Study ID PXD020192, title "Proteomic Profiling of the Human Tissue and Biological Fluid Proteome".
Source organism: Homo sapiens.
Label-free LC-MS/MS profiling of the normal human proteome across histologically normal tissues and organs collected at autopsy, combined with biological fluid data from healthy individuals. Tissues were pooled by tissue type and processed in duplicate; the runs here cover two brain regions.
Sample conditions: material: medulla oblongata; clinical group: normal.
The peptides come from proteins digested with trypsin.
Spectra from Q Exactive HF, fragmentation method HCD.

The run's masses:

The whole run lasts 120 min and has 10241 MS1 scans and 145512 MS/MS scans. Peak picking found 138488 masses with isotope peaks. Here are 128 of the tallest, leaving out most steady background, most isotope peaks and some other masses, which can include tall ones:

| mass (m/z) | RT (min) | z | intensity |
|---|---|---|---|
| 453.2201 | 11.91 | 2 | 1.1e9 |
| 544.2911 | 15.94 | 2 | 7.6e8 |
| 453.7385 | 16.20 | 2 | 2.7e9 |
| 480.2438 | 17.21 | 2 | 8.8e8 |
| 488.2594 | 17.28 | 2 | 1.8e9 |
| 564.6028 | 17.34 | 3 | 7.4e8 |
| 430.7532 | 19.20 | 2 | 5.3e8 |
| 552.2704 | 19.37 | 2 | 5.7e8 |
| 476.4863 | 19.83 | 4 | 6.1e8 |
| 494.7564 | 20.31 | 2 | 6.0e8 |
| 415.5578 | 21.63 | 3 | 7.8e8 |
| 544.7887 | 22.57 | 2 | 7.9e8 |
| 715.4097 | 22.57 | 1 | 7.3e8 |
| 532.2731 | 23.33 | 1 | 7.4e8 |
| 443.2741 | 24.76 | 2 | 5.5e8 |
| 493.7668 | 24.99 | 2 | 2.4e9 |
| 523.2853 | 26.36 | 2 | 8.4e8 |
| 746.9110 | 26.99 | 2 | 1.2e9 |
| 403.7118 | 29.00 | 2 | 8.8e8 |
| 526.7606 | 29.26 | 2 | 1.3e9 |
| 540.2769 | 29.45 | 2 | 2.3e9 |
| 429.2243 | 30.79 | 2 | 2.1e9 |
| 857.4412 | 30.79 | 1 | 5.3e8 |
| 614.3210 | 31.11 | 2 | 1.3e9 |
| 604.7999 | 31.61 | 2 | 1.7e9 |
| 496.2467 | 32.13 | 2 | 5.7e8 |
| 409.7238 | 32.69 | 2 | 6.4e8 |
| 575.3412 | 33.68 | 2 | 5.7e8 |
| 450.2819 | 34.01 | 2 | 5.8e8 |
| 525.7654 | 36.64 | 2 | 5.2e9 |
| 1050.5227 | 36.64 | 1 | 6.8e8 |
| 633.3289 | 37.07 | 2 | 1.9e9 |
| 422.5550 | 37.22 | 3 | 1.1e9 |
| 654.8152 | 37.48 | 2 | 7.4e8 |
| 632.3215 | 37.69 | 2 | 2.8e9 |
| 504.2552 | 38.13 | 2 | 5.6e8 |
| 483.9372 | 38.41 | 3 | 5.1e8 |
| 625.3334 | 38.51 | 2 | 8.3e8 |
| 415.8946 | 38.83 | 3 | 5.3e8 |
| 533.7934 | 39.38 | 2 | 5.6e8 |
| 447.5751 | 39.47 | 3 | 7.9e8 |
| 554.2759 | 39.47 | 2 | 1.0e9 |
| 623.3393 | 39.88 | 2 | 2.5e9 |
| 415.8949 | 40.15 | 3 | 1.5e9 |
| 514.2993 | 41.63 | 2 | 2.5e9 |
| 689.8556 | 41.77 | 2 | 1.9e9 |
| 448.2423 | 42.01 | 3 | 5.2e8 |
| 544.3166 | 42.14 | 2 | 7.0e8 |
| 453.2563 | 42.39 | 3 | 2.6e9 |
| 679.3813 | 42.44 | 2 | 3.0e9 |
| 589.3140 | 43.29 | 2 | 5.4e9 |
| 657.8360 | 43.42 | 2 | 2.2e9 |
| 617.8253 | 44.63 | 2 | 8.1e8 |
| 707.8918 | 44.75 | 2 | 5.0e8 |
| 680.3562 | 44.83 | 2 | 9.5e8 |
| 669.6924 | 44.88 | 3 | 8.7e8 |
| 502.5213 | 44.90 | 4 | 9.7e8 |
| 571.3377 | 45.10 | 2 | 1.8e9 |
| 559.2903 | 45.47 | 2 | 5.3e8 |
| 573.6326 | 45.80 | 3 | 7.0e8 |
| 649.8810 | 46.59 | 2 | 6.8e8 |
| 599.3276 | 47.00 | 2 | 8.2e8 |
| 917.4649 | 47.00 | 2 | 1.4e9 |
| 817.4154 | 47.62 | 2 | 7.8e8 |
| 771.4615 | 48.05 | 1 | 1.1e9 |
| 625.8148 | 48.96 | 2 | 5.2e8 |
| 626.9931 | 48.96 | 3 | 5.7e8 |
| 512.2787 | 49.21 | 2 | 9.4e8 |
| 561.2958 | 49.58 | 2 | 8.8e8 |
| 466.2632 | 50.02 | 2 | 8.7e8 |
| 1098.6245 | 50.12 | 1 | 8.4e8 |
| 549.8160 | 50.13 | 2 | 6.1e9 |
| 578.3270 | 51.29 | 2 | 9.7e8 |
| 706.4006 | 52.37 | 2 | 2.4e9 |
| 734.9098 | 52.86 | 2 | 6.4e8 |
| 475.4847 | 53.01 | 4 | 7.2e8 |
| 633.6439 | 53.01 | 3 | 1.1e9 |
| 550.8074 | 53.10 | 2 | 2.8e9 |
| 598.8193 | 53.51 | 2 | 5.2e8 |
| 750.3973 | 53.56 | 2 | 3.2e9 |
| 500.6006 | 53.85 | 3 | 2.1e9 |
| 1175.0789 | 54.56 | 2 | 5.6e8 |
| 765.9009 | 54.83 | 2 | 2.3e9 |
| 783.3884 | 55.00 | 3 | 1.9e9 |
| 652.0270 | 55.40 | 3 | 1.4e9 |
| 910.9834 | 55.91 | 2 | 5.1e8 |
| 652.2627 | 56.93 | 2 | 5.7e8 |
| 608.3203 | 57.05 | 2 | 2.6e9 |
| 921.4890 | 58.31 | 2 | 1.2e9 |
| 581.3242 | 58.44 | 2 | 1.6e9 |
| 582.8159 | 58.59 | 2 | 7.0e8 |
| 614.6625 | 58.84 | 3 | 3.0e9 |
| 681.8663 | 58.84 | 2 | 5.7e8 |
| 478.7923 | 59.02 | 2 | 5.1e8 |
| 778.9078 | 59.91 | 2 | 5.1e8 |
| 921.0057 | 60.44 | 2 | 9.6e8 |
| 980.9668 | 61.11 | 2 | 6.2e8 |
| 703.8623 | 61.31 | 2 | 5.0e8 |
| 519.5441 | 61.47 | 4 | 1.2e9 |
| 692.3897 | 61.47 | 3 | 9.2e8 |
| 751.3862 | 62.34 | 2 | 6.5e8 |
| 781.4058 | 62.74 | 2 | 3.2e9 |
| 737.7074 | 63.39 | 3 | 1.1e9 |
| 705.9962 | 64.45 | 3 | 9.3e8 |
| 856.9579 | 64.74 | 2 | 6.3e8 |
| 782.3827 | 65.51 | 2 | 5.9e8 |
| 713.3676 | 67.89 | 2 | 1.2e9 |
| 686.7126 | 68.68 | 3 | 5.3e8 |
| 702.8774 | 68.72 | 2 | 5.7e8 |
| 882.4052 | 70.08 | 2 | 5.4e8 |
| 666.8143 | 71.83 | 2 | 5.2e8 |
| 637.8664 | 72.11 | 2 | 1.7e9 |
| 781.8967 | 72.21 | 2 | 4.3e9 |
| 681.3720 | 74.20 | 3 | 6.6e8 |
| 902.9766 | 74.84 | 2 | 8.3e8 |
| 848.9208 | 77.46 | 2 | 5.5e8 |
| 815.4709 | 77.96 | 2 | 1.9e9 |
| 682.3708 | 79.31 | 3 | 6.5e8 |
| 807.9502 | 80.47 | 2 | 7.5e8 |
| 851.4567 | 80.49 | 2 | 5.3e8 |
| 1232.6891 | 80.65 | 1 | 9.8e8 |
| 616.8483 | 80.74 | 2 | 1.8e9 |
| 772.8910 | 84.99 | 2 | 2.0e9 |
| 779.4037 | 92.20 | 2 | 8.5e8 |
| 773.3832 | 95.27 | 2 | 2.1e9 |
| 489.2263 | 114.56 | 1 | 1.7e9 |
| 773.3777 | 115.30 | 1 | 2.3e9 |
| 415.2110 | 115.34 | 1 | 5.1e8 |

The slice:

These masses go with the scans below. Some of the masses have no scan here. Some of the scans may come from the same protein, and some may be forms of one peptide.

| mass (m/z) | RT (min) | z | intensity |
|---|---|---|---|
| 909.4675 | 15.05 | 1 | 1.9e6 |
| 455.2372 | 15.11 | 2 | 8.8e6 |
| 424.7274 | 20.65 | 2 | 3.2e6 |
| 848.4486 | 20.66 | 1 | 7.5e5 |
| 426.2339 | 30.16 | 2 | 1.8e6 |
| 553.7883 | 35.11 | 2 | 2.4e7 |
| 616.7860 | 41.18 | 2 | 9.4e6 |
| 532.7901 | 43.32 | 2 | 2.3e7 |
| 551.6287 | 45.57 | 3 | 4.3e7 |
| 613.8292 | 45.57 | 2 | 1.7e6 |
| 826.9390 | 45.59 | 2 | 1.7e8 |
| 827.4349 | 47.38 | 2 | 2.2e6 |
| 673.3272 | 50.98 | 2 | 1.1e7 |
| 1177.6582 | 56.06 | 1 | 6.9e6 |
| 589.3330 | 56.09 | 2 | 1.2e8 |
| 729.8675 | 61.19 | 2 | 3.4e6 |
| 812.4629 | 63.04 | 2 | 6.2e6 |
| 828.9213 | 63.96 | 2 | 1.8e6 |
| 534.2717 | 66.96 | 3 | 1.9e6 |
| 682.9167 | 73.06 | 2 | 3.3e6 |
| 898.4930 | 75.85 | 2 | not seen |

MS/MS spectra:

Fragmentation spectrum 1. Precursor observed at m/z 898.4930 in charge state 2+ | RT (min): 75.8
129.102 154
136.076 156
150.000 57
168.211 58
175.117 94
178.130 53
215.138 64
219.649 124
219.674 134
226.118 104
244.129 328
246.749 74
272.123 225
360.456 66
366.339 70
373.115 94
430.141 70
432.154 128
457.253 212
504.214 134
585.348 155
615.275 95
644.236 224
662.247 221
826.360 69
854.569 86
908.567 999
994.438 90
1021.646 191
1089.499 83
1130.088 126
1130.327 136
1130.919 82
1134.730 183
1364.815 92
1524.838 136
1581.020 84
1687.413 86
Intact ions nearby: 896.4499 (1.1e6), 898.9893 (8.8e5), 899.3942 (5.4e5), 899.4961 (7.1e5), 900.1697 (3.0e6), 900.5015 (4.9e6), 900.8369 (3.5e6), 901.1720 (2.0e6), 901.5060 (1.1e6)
Ion assignments: {"y1": 175.12, "y4": 457.25, "y5": 585.35, "y8": 908.57, "y9": 1021.65, "y10": 1134.73, "y12": 1364.82, "y13": 1524.84, "b2": 272.12, "b3": 432.15, "b5": 662.25, "b5-H2O": 644.24, "a2": 244.13, "PQ internal": 226.12}
Putative peptide: [+57.0215]-DVC[+57.0215]TELLPLIKPQGR
Confidence: favoured, 70%

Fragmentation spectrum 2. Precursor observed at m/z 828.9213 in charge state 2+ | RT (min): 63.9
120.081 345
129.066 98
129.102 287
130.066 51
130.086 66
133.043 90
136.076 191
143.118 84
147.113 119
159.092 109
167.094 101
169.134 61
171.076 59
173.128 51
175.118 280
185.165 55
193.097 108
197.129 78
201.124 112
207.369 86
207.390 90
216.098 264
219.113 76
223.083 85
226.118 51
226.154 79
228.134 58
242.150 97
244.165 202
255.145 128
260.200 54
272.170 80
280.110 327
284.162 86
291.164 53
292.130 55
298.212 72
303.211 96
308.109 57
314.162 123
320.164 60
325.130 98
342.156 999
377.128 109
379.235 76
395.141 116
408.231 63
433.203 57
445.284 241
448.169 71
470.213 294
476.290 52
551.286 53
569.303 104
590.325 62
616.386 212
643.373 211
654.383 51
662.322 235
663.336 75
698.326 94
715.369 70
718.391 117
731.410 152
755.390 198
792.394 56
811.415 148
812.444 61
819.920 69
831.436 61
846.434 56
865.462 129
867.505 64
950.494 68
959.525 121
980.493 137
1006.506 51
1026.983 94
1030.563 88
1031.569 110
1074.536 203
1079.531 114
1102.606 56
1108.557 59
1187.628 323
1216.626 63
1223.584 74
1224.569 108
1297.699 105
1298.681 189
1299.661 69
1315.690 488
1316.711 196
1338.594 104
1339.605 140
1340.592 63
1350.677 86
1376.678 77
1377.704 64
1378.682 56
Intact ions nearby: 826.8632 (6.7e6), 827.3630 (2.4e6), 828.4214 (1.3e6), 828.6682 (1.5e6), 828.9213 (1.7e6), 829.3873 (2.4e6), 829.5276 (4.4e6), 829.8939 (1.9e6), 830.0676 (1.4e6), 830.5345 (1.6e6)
Ion assignments: {"y1": 175.12, "y5": 616.39, "y6": 731.41, "y7": 846.43, "y8": 959.53, "y9": 1074.54, "y10": 1187.63, "y11": 1315.69, "y12^2": 755.39, "b2": 342.16, "b3": 470.21, "b5": 698.33, "b6": 811.42, "y11-H2O": 1297.70, "y11-NH3": 1298.68, "a2": 314.16, "prec-H2O^2": 819.92, "immonium F": 120.08}
Putative peptide: FH[+57.0215]QLDIDDLQSIR
Confidence: favoured, 65%
Could also be: [+57.0215]-FHQLDIDDLQSIR - outside chance, 10%
Localization is not certain.

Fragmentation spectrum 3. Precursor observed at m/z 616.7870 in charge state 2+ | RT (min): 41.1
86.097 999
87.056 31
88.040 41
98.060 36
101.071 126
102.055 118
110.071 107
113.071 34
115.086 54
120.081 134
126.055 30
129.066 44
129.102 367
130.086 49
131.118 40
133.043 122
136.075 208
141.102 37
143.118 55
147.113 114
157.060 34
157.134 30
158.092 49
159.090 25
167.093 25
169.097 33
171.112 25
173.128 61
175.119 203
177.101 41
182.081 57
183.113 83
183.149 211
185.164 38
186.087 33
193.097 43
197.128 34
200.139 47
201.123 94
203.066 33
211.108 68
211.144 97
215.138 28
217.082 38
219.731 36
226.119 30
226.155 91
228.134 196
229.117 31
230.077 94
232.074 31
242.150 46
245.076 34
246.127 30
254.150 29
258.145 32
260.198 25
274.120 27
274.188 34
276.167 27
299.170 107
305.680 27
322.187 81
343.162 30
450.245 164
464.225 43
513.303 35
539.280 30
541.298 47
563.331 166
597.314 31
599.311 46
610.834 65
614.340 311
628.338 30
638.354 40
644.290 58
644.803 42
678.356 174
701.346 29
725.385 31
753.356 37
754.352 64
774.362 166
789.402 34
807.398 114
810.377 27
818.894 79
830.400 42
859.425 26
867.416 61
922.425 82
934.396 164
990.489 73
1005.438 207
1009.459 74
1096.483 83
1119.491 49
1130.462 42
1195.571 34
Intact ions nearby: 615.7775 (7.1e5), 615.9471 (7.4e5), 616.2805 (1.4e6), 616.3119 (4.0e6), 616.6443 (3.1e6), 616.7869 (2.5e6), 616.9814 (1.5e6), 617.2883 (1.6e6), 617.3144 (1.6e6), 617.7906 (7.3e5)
Ion assignments: {"y1": 175.12, "y2": 274.19, "y5": 614.34, "y6": 774.36, "y7": 934.40, "y8": 1005.44, "y9": 1119.49, "b2": 228.13, "b3": 299.17, "y1-NH3": 158.09, "y5-NH3": 597.31, "b2-NH3": 211.11, "a2": 200.14, "immonium L/I": 86.10, "immonium N": 87.06, "immonium C(cam)": 133.04, "immonium W": 159.09}
Putative peptide: LNAC[+57.0215]C[+57.0215]PGWVR
Confidence: secure, 99%

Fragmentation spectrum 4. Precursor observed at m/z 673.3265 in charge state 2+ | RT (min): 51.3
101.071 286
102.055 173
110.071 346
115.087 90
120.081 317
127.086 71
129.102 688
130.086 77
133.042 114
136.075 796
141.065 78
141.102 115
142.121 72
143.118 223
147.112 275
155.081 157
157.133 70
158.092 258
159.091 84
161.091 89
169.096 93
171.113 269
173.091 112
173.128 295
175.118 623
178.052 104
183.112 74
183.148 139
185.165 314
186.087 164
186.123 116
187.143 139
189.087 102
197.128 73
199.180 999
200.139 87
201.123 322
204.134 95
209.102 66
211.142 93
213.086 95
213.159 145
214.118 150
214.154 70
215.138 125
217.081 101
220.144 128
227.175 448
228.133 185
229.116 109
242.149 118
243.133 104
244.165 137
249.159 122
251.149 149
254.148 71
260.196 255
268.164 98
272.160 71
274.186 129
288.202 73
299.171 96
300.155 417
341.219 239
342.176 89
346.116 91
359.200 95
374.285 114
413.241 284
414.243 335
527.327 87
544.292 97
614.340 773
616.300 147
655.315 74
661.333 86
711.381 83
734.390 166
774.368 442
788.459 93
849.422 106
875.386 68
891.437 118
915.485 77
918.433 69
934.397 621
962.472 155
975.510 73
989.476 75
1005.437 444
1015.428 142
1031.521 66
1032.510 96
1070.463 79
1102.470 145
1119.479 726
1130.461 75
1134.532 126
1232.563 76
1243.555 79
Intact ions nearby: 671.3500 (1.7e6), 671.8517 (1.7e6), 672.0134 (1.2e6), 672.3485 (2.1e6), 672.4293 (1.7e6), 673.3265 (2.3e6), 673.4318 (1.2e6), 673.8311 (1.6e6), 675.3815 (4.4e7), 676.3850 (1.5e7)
Relative to scan 3, this peptide measures about 113.08 Da heavier. Recurring here: scan 3's y1, y2, y5, y6, y7, y8 and y9. Shifted by that mass: scan 3's b2 to 341.22 (b3 here).
Ion assignments: {"y1": 175.12, "y2": 274.19, "y5": 614.34, "y6": 774.37, "y7": 934.40, "y8": 1005.44, "y9": 1119.48, "y10": 1232.56, "b2": 227.18, "b3": 341.22, "y1-NH3": 158.09, "a2": 199.18, "LNA internal": 299.17, "NAC[+57.0215] internal": 346.12, "immonium C(cam)": 133.04, "immonium W": 159.09}
Putative peptide: LLNAC[+57.0215]C[+57.0215]PGWVR
Confidence: secure, 99%

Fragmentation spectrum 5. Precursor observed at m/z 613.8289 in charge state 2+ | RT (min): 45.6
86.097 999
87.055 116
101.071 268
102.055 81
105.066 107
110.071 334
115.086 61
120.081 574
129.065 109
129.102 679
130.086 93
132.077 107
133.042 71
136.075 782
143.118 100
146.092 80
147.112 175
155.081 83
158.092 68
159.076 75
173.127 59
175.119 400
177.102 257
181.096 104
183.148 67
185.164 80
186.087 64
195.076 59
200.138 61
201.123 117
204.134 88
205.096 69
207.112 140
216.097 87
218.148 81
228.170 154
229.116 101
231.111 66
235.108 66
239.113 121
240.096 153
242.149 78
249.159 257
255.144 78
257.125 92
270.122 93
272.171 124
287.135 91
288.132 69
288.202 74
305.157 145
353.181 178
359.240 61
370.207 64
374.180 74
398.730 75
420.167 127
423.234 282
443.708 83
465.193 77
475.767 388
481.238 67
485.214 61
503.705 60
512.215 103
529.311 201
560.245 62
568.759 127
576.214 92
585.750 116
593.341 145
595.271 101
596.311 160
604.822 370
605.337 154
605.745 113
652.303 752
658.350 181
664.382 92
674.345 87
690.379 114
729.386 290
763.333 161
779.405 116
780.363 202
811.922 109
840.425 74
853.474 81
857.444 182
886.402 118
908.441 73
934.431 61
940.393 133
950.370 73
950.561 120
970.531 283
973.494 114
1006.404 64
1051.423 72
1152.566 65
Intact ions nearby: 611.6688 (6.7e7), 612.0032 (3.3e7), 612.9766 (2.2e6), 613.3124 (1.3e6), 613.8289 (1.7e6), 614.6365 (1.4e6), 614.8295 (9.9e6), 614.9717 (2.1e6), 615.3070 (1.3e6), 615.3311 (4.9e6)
Ion assignments: {"y1": 175.12, "y2": 272.17, "y5": 529.31, "y6": 658.35, "y7": 729.39, "y8": 857.44, "y9": 970.53, "b2": 257.13, "b3": 370.21, "y1-NH3": 158.09, "y2-NH3": 255.14, "y8-NH3": 840.43, "b2-H2O": 239.11, "b2-NH3": 240.10, "b3-NH3": 353.18, "b4-NH3": 481.24, "a1": 101.07, "prec-H2O^2": 604.82, "immonium L/I": 86.10, "immonium E": 102.06}
Putative peptide: QQLQAEGLSPR
Confidence: secure, 99%

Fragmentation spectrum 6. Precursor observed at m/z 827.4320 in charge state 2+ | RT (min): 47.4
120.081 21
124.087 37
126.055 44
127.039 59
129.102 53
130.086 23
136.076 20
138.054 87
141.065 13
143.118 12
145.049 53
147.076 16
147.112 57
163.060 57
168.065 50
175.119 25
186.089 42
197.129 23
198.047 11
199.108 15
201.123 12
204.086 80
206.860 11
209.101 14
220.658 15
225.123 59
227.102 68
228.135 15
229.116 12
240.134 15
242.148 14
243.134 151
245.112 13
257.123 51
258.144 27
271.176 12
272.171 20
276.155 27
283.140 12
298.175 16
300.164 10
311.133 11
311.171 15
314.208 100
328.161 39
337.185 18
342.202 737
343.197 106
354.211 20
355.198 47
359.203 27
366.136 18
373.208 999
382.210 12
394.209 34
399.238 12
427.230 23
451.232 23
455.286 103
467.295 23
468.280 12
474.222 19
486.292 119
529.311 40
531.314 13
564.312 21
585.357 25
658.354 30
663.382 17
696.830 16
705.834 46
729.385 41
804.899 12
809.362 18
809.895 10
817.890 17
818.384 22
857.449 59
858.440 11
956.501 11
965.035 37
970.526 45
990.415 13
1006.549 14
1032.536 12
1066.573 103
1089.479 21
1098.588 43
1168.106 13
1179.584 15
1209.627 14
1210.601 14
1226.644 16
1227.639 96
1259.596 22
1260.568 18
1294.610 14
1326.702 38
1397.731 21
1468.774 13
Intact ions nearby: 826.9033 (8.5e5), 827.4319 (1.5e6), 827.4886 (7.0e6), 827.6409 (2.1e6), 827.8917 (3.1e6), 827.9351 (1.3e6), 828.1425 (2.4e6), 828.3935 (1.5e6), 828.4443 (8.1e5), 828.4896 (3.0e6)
Compared with scan 5, the neutral mass is about 427.21 Da heavier. The peaks in common include scan 5's y1, y2, y5, y6, y7, y8 and y9.
Ion assignments: {"y1": 175.12, "y2": 272.17, "y3": 359.20, "y5": 529.31, "y6": 658.35, "y7": 729.39, "y8": 857.45, "y9": 970.53, "y10": 1098.59, "y11": 1227.64, "y12": 1326.70, "y13": 1397.73, "y14": 1468.77, "b2": 186.09, "b3": 257.12, "b4": 328.16, "b5": 427.23, "y11-H2O": 1209.63, "y11-NH3": 1210.60, "b4-NH3": 311.13, "a4": 300.16}
Putative peptide: GQAAVQ[+0.9840]QLQAEGLSPR
Confidence: probable, 90%

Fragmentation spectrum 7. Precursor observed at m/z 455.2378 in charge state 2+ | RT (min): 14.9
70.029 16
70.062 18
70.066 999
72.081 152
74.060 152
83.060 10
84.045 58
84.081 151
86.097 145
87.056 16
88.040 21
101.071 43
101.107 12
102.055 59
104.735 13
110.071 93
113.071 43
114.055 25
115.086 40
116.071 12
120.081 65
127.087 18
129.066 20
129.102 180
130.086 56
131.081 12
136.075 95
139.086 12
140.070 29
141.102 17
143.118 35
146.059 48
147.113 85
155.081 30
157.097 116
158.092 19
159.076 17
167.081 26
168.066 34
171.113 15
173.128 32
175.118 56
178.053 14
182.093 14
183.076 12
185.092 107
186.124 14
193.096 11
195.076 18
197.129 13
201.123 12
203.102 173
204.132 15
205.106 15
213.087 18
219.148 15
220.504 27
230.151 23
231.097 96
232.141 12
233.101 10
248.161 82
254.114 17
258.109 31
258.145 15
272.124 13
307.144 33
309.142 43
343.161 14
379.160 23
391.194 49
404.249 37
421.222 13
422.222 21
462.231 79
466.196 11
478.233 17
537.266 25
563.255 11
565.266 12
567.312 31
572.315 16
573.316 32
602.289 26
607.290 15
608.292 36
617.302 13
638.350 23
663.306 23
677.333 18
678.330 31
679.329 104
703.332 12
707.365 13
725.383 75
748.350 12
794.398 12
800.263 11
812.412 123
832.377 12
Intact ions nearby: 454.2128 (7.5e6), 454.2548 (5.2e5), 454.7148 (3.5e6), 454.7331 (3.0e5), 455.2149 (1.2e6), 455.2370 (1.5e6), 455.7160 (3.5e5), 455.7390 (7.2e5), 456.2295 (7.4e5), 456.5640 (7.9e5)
Ion assignments: {"y1": 147.11, "y2": 248.16, "y4": 404.25, "y5": 567.31, "y6": 638.35, "y7": 725.38, "y8": 812.41, "b2": 185.09, "b3": 272.12, "b4": 343.16, "y1-H2O": 129.10, "y1-NH3": 130.09, "y2-H2O": 230.15, "y7-H2O": 707.37, "y8-H2O": 794.40, "b2-H2O": 167.08, "b3-H2O": 254.11, "a2": 157.10, "SA-CO internal": 131.08, "SA internal": 159.08, "VT-CO internal": 173.13, "VT internal": 201.12, "GVT internal": 258.15, "SAYG internal": 379.16, "AYGV internal": 391.19, "immonium P": 70.07, "immonium V": 72.08, "immonium T": 74.06, "immonium K-NH3": 84.08, "immonium K": 101.11, "immonium Y": 136.08}
Putative peptide: PSSAYGVTK
Confidence: secure, 99%

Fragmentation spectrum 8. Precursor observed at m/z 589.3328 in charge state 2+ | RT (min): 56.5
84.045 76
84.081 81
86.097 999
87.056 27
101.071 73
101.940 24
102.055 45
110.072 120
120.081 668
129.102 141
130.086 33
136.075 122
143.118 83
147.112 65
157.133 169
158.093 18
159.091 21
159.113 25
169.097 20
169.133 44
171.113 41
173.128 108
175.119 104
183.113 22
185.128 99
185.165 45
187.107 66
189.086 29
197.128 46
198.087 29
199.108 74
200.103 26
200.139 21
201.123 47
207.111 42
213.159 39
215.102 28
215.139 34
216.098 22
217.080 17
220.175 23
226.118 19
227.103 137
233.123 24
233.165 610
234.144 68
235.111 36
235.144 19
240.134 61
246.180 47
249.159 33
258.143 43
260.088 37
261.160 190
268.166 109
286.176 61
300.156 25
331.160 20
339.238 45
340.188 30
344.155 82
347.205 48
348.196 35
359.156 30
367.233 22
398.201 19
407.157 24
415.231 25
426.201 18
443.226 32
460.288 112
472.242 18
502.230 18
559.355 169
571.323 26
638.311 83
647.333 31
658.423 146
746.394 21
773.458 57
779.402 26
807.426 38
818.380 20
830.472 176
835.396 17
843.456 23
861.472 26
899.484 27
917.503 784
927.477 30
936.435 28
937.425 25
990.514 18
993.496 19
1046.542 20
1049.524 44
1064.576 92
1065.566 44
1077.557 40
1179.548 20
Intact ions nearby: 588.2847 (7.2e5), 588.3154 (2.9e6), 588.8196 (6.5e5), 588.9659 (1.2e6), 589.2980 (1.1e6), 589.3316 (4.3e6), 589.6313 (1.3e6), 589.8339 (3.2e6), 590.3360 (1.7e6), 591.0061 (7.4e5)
Ion assignments: {"y1": 175.12, "y3": 347.21, "y4": 460.29, "y5": 559.36, "y6": 658.42, "y7": 773.46, "y8": 830.47, "y9": 917.50, "y10": 1064.58, "b2": 261.16, "y1-NH3": 158.09, "b5-H2O": 502.23, "a2": 233.17, "VL-CO internal": 185.17, "DV-CO internal": 187.11, "LT-H2O internal": 197.13, "VL internal": 213.16, "DV internal": 215.10, "LT internal": 215.14, "SGD internal": 260.09, "LTA-H2O internal": 268.17, "LTA internal": 286.18, "SGDV internal": 359.16, "FSGD internal": 407.16, "immonium L/I": 86.10, "immonium F": 120.08}
Putative peptide: LFSGDVVLTAR
Confidence: secure, 99%

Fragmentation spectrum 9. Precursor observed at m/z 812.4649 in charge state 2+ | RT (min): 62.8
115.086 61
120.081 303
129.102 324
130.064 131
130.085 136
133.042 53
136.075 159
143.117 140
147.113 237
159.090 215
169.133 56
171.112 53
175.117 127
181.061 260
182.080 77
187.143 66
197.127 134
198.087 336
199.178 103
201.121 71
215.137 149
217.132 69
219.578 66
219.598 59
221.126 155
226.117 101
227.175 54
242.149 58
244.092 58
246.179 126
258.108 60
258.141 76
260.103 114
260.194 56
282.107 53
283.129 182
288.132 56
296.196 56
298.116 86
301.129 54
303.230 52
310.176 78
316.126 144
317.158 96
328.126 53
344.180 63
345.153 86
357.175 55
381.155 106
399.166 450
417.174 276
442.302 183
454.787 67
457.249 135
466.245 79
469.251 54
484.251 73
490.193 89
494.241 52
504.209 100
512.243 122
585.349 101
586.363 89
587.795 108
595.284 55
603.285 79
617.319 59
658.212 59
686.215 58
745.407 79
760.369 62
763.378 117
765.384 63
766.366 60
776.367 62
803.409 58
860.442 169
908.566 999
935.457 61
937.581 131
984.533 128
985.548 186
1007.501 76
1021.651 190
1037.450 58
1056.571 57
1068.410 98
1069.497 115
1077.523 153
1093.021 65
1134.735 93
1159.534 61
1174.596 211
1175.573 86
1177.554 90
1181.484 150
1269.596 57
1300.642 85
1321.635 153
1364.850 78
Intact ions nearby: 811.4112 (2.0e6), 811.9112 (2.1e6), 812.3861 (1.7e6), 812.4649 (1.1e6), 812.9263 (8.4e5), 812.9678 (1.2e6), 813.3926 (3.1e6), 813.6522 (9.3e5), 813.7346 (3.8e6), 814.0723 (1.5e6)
Ion assignments: {"y1": 175.12, "y4": 457.25, "y5": 585.35, "y8": 908.57, "y8^2": 454.79, "y9": 1021.65, "y10": 1134.74, "y12": 1364.85, "b2": 260.10, "b4": 490.19, "b5": 603.29, "immonium C(cam)": 133.04}
Putative peptide: VC[+57.0215]TELLPLIKPQGR
Confidence: secure, 99%

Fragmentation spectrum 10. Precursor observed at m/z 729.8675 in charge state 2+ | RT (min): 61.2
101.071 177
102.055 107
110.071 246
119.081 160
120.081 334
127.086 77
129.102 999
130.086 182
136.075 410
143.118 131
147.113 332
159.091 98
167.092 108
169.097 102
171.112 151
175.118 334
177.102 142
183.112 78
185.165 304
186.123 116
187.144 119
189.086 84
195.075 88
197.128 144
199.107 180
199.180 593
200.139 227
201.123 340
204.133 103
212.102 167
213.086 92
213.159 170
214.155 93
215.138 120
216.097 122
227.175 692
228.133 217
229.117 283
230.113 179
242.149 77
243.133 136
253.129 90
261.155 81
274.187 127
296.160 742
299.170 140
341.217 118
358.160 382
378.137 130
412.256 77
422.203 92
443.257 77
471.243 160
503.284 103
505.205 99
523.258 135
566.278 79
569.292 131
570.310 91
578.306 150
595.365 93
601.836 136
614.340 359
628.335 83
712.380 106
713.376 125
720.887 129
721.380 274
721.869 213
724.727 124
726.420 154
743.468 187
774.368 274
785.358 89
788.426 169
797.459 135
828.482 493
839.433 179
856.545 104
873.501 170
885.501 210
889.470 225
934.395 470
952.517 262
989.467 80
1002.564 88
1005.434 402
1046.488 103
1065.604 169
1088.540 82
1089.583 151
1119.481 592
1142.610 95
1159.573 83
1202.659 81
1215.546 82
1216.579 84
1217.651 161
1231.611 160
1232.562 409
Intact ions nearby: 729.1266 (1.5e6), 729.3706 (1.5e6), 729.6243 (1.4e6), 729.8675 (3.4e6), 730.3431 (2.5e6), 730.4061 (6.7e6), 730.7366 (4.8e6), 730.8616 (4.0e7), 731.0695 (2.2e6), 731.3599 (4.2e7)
Against scan 4, the neutral mass is about 113.08 Da heavier. Shared peaks include scan 4's y1, y2, y5, y6, y7, y8, y9 and y10.
Ion assignments: {"y1": 175.12, "y2": 274.19, "y5": 614.34, "y6": 774.37, "y7": 934.40, "y8": 1005.43, "y9": 1119.48, "y10": 1232.56, "b2": 227.18, "y10-NH3": 1215.55, "a2": 199.18, "LNA internal": 299.17, "LLN internal": 341.22, "LLNA internal": 412.26, "immonium W": 159.09}
Putative peptide: ILLNAC[+57.0215]C[+57.0215]PGWVR
Confidence: secure, 99%

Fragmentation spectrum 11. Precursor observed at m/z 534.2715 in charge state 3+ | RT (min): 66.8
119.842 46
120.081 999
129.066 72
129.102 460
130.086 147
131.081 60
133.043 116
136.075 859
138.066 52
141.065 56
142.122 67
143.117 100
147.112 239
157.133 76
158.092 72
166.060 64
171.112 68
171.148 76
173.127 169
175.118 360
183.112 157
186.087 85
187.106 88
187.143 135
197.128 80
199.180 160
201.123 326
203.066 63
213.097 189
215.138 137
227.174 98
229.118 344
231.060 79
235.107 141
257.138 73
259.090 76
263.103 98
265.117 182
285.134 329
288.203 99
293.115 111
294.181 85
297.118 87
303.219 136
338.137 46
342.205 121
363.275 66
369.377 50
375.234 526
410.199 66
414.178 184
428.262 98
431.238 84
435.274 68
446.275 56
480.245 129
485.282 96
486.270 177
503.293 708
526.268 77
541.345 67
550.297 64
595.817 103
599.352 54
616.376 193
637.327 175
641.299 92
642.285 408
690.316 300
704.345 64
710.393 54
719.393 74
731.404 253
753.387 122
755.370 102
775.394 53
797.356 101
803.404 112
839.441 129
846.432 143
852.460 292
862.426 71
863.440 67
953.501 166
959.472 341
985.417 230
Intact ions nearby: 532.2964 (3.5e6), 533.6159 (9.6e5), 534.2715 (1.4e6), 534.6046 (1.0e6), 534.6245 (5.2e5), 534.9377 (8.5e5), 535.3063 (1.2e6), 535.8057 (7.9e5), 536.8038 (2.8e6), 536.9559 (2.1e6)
Ion assignments: {"y1": 175.12, "y2": 288.20, "y3": 375.23, "y4": 503.29, "y5": 616.38, "y6": 731.40, "y7": 846.43, "b2": 285.13, "b3": 414.18, "b5": 642.29, "b6": 755.37, "b8": 985.42, "y1-NH3": 158.09, "y4-H2O": 485.28, "y4-NH3": 486.27, "y5-NH3": 599.35, "a2": 257.14, "LDI internal": 342.21, "immonium F": 120.08}
Putative peptide: FHQ[+0.9840]LDIDDLQSIR
Confidence: secure, 99%

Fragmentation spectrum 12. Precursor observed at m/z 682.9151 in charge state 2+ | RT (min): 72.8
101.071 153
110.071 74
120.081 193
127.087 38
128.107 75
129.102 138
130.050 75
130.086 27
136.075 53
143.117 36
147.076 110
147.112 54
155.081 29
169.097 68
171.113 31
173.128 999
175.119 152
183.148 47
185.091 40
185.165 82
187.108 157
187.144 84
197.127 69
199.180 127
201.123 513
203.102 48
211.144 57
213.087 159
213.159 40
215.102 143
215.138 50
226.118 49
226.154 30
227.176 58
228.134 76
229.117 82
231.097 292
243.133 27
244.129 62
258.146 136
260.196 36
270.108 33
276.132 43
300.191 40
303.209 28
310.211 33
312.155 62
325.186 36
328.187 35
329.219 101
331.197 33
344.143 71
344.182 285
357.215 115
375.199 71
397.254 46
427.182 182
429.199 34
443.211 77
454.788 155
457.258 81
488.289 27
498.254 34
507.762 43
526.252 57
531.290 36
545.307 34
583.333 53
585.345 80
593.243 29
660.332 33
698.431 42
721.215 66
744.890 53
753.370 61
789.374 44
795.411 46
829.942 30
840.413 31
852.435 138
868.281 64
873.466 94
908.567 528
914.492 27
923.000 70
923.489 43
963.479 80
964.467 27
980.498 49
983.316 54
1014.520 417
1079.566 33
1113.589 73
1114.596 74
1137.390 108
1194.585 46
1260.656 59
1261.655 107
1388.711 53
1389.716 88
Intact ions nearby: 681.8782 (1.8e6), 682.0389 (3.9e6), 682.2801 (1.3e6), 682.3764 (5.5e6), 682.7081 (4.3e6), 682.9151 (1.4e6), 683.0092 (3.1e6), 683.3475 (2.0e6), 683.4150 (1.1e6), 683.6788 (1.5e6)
Compared with scan 9, the neutral mass is about 259.10 Da lighter. Shared peaks include scan 9's y1 and y5. Moved by the same mass: scan 9's b4 to 231.10 (b2 here), b5 to 344.18 (b3 here).
Ion assignments: {"y1": 175.12, "y5": 585.35, "y6": 698.43, "b2": 231.10, "b3": 344.18, "b4": 457.26, "b8": 908.57, "b8^2": 454.79, "b2-H2O": 213.09, "a2": 203.10, "immonium Q": 101.07}
Putative peptide: TELLPLIKPQGR
Confidence: secure, 99%

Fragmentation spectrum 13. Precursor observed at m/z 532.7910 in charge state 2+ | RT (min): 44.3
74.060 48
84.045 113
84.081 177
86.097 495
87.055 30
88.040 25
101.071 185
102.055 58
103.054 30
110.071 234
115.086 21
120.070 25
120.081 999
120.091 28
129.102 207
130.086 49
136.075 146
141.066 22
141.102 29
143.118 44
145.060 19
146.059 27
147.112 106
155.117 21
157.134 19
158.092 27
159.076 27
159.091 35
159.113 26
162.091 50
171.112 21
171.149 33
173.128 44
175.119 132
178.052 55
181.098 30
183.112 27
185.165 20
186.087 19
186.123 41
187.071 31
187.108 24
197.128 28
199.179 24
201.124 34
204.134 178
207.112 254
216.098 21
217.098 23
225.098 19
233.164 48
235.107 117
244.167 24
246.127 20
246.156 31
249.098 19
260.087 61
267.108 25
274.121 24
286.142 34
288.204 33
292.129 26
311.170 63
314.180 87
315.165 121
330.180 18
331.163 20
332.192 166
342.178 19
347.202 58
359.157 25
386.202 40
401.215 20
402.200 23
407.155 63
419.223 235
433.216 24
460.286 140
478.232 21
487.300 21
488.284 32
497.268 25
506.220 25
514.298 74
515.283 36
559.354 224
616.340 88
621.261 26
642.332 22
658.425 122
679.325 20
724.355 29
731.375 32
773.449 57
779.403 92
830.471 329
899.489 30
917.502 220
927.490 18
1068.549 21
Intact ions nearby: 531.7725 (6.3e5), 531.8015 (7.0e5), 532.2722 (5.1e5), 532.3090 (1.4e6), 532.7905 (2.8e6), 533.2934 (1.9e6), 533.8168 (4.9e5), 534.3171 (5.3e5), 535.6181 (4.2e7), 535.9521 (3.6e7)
Compared with scan 8, the neutral mass is about 113.08 Da lighter. Shared peaks include that scan's y1, y3, y4, y5, y6, y7, y8 and y9.
Ion assignments: {"y1": 175.12, "y2": 246.16, "y3": 347.20, "y4": 460.29, "y5": 559.35, "y6": 658.43, "y7": 773.45, "y8": 830.47, "y9": 917.50, "b2": 235.11, "b3": 292.13, "b4": 407.16, "b5": 506.22, "y1-NH3": 158.09, "y9-H2O": 899.49, "b2-H2O": 217.10, "b3-H2O": 274.12, "a2": 207.11, "a5": 478.23, "SG internal": 145.06, "SGD internal": 260.09, "SGDV internal": 359.16, "immonium T": 74.06, "immonium L/I": 86.10, "immonium D": 88.04, "immonium F": 120.08}
Putative peptide: FSGDVVLTAR
Confidence: secure, 99%

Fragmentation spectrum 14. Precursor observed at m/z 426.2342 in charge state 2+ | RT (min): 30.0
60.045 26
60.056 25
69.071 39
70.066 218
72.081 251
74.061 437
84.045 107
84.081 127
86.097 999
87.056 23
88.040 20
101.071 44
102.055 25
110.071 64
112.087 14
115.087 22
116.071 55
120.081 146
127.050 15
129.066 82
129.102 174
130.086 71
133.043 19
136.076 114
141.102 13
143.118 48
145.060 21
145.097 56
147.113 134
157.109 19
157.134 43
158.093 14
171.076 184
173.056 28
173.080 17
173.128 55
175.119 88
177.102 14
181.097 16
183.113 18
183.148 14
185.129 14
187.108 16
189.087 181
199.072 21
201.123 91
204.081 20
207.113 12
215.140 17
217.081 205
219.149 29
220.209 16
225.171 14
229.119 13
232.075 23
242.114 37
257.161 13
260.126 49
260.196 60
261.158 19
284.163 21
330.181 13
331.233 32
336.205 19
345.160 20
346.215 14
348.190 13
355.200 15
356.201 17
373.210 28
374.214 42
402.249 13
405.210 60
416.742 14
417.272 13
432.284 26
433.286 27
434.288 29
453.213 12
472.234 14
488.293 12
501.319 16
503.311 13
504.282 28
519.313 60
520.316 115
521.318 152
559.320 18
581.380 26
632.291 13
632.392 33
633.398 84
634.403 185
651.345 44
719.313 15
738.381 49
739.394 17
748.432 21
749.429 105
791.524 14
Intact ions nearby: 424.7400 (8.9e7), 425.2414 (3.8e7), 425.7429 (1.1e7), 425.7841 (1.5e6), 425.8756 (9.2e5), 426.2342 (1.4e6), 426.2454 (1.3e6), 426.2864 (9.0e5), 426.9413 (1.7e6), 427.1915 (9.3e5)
Ion assignments: {"y1": 147.11, "y2": 261.16, "y4": 405.21, "y6": 651.35, "y7": 738.38, "b2": 201.12, "b3": 348.19, "b5": 504.28, "y1-H2O": 129.10, "y1-NH3": 130.09, "b2-H2O": 183.11, "b3-H2O": 330.18, "a2": 173.13, "immonium S": 60.05, "immonium V": 72.08, "immonium K-NH3": 84.08, "immonium L/I": 86.10, "immonium N": 87.06, "immonium F": 120.08}
Putative peptide: ISFVGSNK
Confidence: probable, 90%

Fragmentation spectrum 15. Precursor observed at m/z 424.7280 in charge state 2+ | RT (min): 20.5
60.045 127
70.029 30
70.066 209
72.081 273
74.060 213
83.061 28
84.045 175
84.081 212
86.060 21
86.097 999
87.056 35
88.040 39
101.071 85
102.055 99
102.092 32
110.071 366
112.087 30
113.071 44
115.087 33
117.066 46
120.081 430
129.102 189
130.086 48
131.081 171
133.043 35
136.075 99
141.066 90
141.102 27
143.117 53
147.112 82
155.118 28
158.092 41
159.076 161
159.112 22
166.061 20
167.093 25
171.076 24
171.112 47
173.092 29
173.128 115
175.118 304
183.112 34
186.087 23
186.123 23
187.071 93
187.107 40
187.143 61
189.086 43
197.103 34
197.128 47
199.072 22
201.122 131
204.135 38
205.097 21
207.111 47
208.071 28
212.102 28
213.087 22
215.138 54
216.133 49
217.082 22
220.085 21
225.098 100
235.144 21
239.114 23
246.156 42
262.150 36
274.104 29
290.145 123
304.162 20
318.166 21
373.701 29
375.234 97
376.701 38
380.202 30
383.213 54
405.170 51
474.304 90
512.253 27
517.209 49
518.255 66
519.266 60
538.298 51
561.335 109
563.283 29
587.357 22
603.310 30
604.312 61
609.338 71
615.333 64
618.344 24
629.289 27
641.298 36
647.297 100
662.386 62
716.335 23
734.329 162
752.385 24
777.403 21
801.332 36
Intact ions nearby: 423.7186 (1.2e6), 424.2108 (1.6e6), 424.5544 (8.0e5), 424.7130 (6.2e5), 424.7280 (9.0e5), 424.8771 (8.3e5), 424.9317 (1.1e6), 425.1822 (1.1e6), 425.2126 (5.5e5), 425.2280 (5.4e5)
Ion assignments: {"y1": 175.12, "y2": 262.15, "y3": 375.23, "y4": 474.30, "y5": 561.34, "y6": 662.39, "y7": 777.40, "b2": 187.07, "y1-NH3": 158.09, "y7-H2O^2": 380.20, "a2": 159.08, "immonium S": 60.05, "immonium V": 72.08, "immonium T": 74.06, "immonium L/I": 86.10, "immonium D": 88.04, "immonium R-NH3": 112.09}
Putative peptide: ADTSVLSR
Confidence: probable, 95%

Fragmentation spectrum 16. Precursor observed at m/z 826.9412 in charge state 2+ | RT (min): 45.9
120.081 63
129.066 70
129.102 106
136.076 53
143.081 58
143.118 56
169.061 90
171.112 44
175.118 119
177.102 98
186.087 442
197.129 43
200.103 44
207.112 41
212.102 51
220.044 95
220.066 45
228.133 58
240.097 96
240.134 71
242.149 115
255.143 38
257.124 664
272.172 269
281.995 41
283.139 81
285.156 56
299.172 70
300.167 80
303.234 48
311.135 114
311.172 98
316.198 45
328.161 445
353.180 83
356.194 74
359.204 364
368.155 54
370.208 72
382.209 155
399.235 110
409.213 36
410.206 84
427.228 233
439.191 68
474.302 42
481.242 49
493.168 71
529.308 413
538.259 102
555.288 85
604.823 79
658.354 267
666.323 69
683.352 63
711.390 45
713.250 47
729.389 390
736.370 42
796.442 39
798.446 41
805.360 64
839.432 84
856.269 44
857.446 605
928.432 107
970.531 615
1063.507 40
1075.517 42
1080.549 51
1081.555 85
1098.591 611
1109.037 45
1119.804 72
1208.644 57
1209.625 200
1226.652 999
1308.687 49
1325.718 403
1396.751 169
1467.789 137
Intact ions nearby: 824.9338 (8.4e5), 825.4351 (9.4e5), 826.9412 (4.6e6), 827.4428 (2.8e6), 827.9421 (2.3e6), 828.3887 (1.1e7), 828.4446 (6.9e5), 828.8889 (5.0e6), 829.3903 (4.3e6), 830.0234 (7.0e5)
Against scan 6, the neutral mass is about 0.98 Da lighter. Recurring here: that scan's y2, y3, y5, y6, y7, y8, y9 and y10. Moved by the same mass: that scan's y11 to 1226.65, y12 to 1325.72, y13 to 1396.75, y14 to 1467.79.
Ion assignments: {"y1": 175.12, "y2": 272.17, "y3": 359.20, "y5": 529.31, "y6": 658.35, "y7": 729.39, "y8": 857.45, "y9": 970.53, "y10": 1098.59, "y11": 1226.65, "y12": 1325.72, "y13": 1396.75, "y14": 1467.79, "b2": 186.09, "b3": 257.12, "b4": 328.16, "b5": 427.23, "b6": 555.29, "b7": 683.35, "y2-NH3": 255.14, "y8-H2O": 839.43, "y10-NH3": 1081.56, "y11-H2O": 1208.64, "y11-NH3": 1209.63, "y11-H2O^2": 604.82, "y12-NH3": 1308.69, "b2-NH3": 169.06, "b3-NH3": 240.10, "b4-NH3": 311.14, "b5-NH3": 410.21, "b6-NH3": 538.26, "b7-NH3": 666.32, "a4": 300.17, "a5": 399.24, "AA internal": 143.08, "AV-CO internal": 143.12, "AV internal": 171.11, "QA internal": 200.10, "VQ internal": 228.13, "QL internal": 242.15, "AVQ internal": 299.17, "VQQ internal": 356.19, "QQL internal": 370.21}
Putative peptide: GQAAVQQLQAEGLSPR
Confidence: secure, 99%

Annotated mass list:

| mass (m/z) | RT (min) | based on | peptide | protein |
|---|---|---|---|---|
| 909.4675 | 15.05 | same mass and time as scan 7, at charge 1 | PSSAYGVTK | CBR1 |
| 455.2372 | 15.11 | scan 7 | PSSAYGVTK | CBR1 |
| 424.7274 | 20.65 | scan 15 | ADTSVLSR | ALDH6A1 |
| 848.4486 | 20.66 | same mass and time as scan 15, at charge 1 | ADTSVLSR | ALDH6A1 |
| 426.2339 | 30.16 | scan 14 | ISFVGSNK | ALDH6A1 |
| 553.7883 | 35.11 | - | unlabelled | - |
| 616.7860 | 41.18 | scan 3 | LNAC[+57.0215]C[+57.0215]PGWVR | CBR1 |
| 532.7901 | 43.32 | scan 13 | FSGDVVLTAR | CBR1 (or a close relative) |
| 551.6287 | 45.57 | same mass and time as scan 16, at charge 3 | GQAAVQQLQAEGLSPR | CBR1 (or a close relative) |
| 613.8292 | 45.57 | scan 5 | QQLQAEGLSPR | CBR1 (or a close relative) |
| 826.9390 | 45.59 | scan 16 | GQAAVQQLQAEGLSPR | CBR1 (or a close relative) |
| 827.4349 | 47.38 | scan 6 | GQAAVQ[+0.9840]QLQAEGLSPR | CBR1 (or a close relative) |
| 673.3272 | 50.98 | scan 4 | LLNAC[+57.0215]C[+57.0215]PGWVR | CBR1 |
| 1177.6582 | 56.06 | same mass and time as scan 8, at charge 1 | LFSGDVVLTAR | CBR1 |
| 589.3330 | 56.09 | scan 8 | LFSGDVVLTAR | CBR1 |
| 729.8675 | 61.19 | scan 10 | ILLNAC[+57.0215]C[+57.0215]PGWVR | CBR1 |
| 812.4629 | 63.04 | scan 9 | VC[+57.0215]TELLPLIKPQGR | CBR1 |
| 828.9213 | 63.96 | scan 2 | FH[+57.0215]QLDIDDLQSIR (uncertain) | CBR1 (or a close relative), if the peptide is right |
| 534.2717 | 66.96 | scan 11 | FHQ[+0.9840]LDIDDLQSIR | CBR1 (or a close relative) |
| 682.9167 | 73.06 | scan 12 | TELLPLIKPQGR | CBR1 |
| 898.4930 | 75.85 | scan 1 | [+57.0215]-DVC[+57.0215]TELLPLIKPQGR (uncertain) | CBR1, if the peptide is right |

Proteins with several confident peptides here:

- Scans 3, 4, 5, 6, 7, 8, 9, 10, 11, 12, 13 and 16: 11 peptides of Carbonyl reductase [NADPH] 1 (CBR1, P16152). These scans cover residues 28-38, 43-71, 121-134, 190-198 and 221-232 of its 277 residues. 4 of the peptides could also come from a close relative. Scans 1 and 2 may belong here too.
- Scans 14 and 15: 2 peptides of Methylmalonate-semialdehyde/malonate-semialdehyde dehydrogenase [acylating], mitochondrial (ALDH6A1, Q02252). These scans cover residues 94-101 and 257-264 of its 535 residues.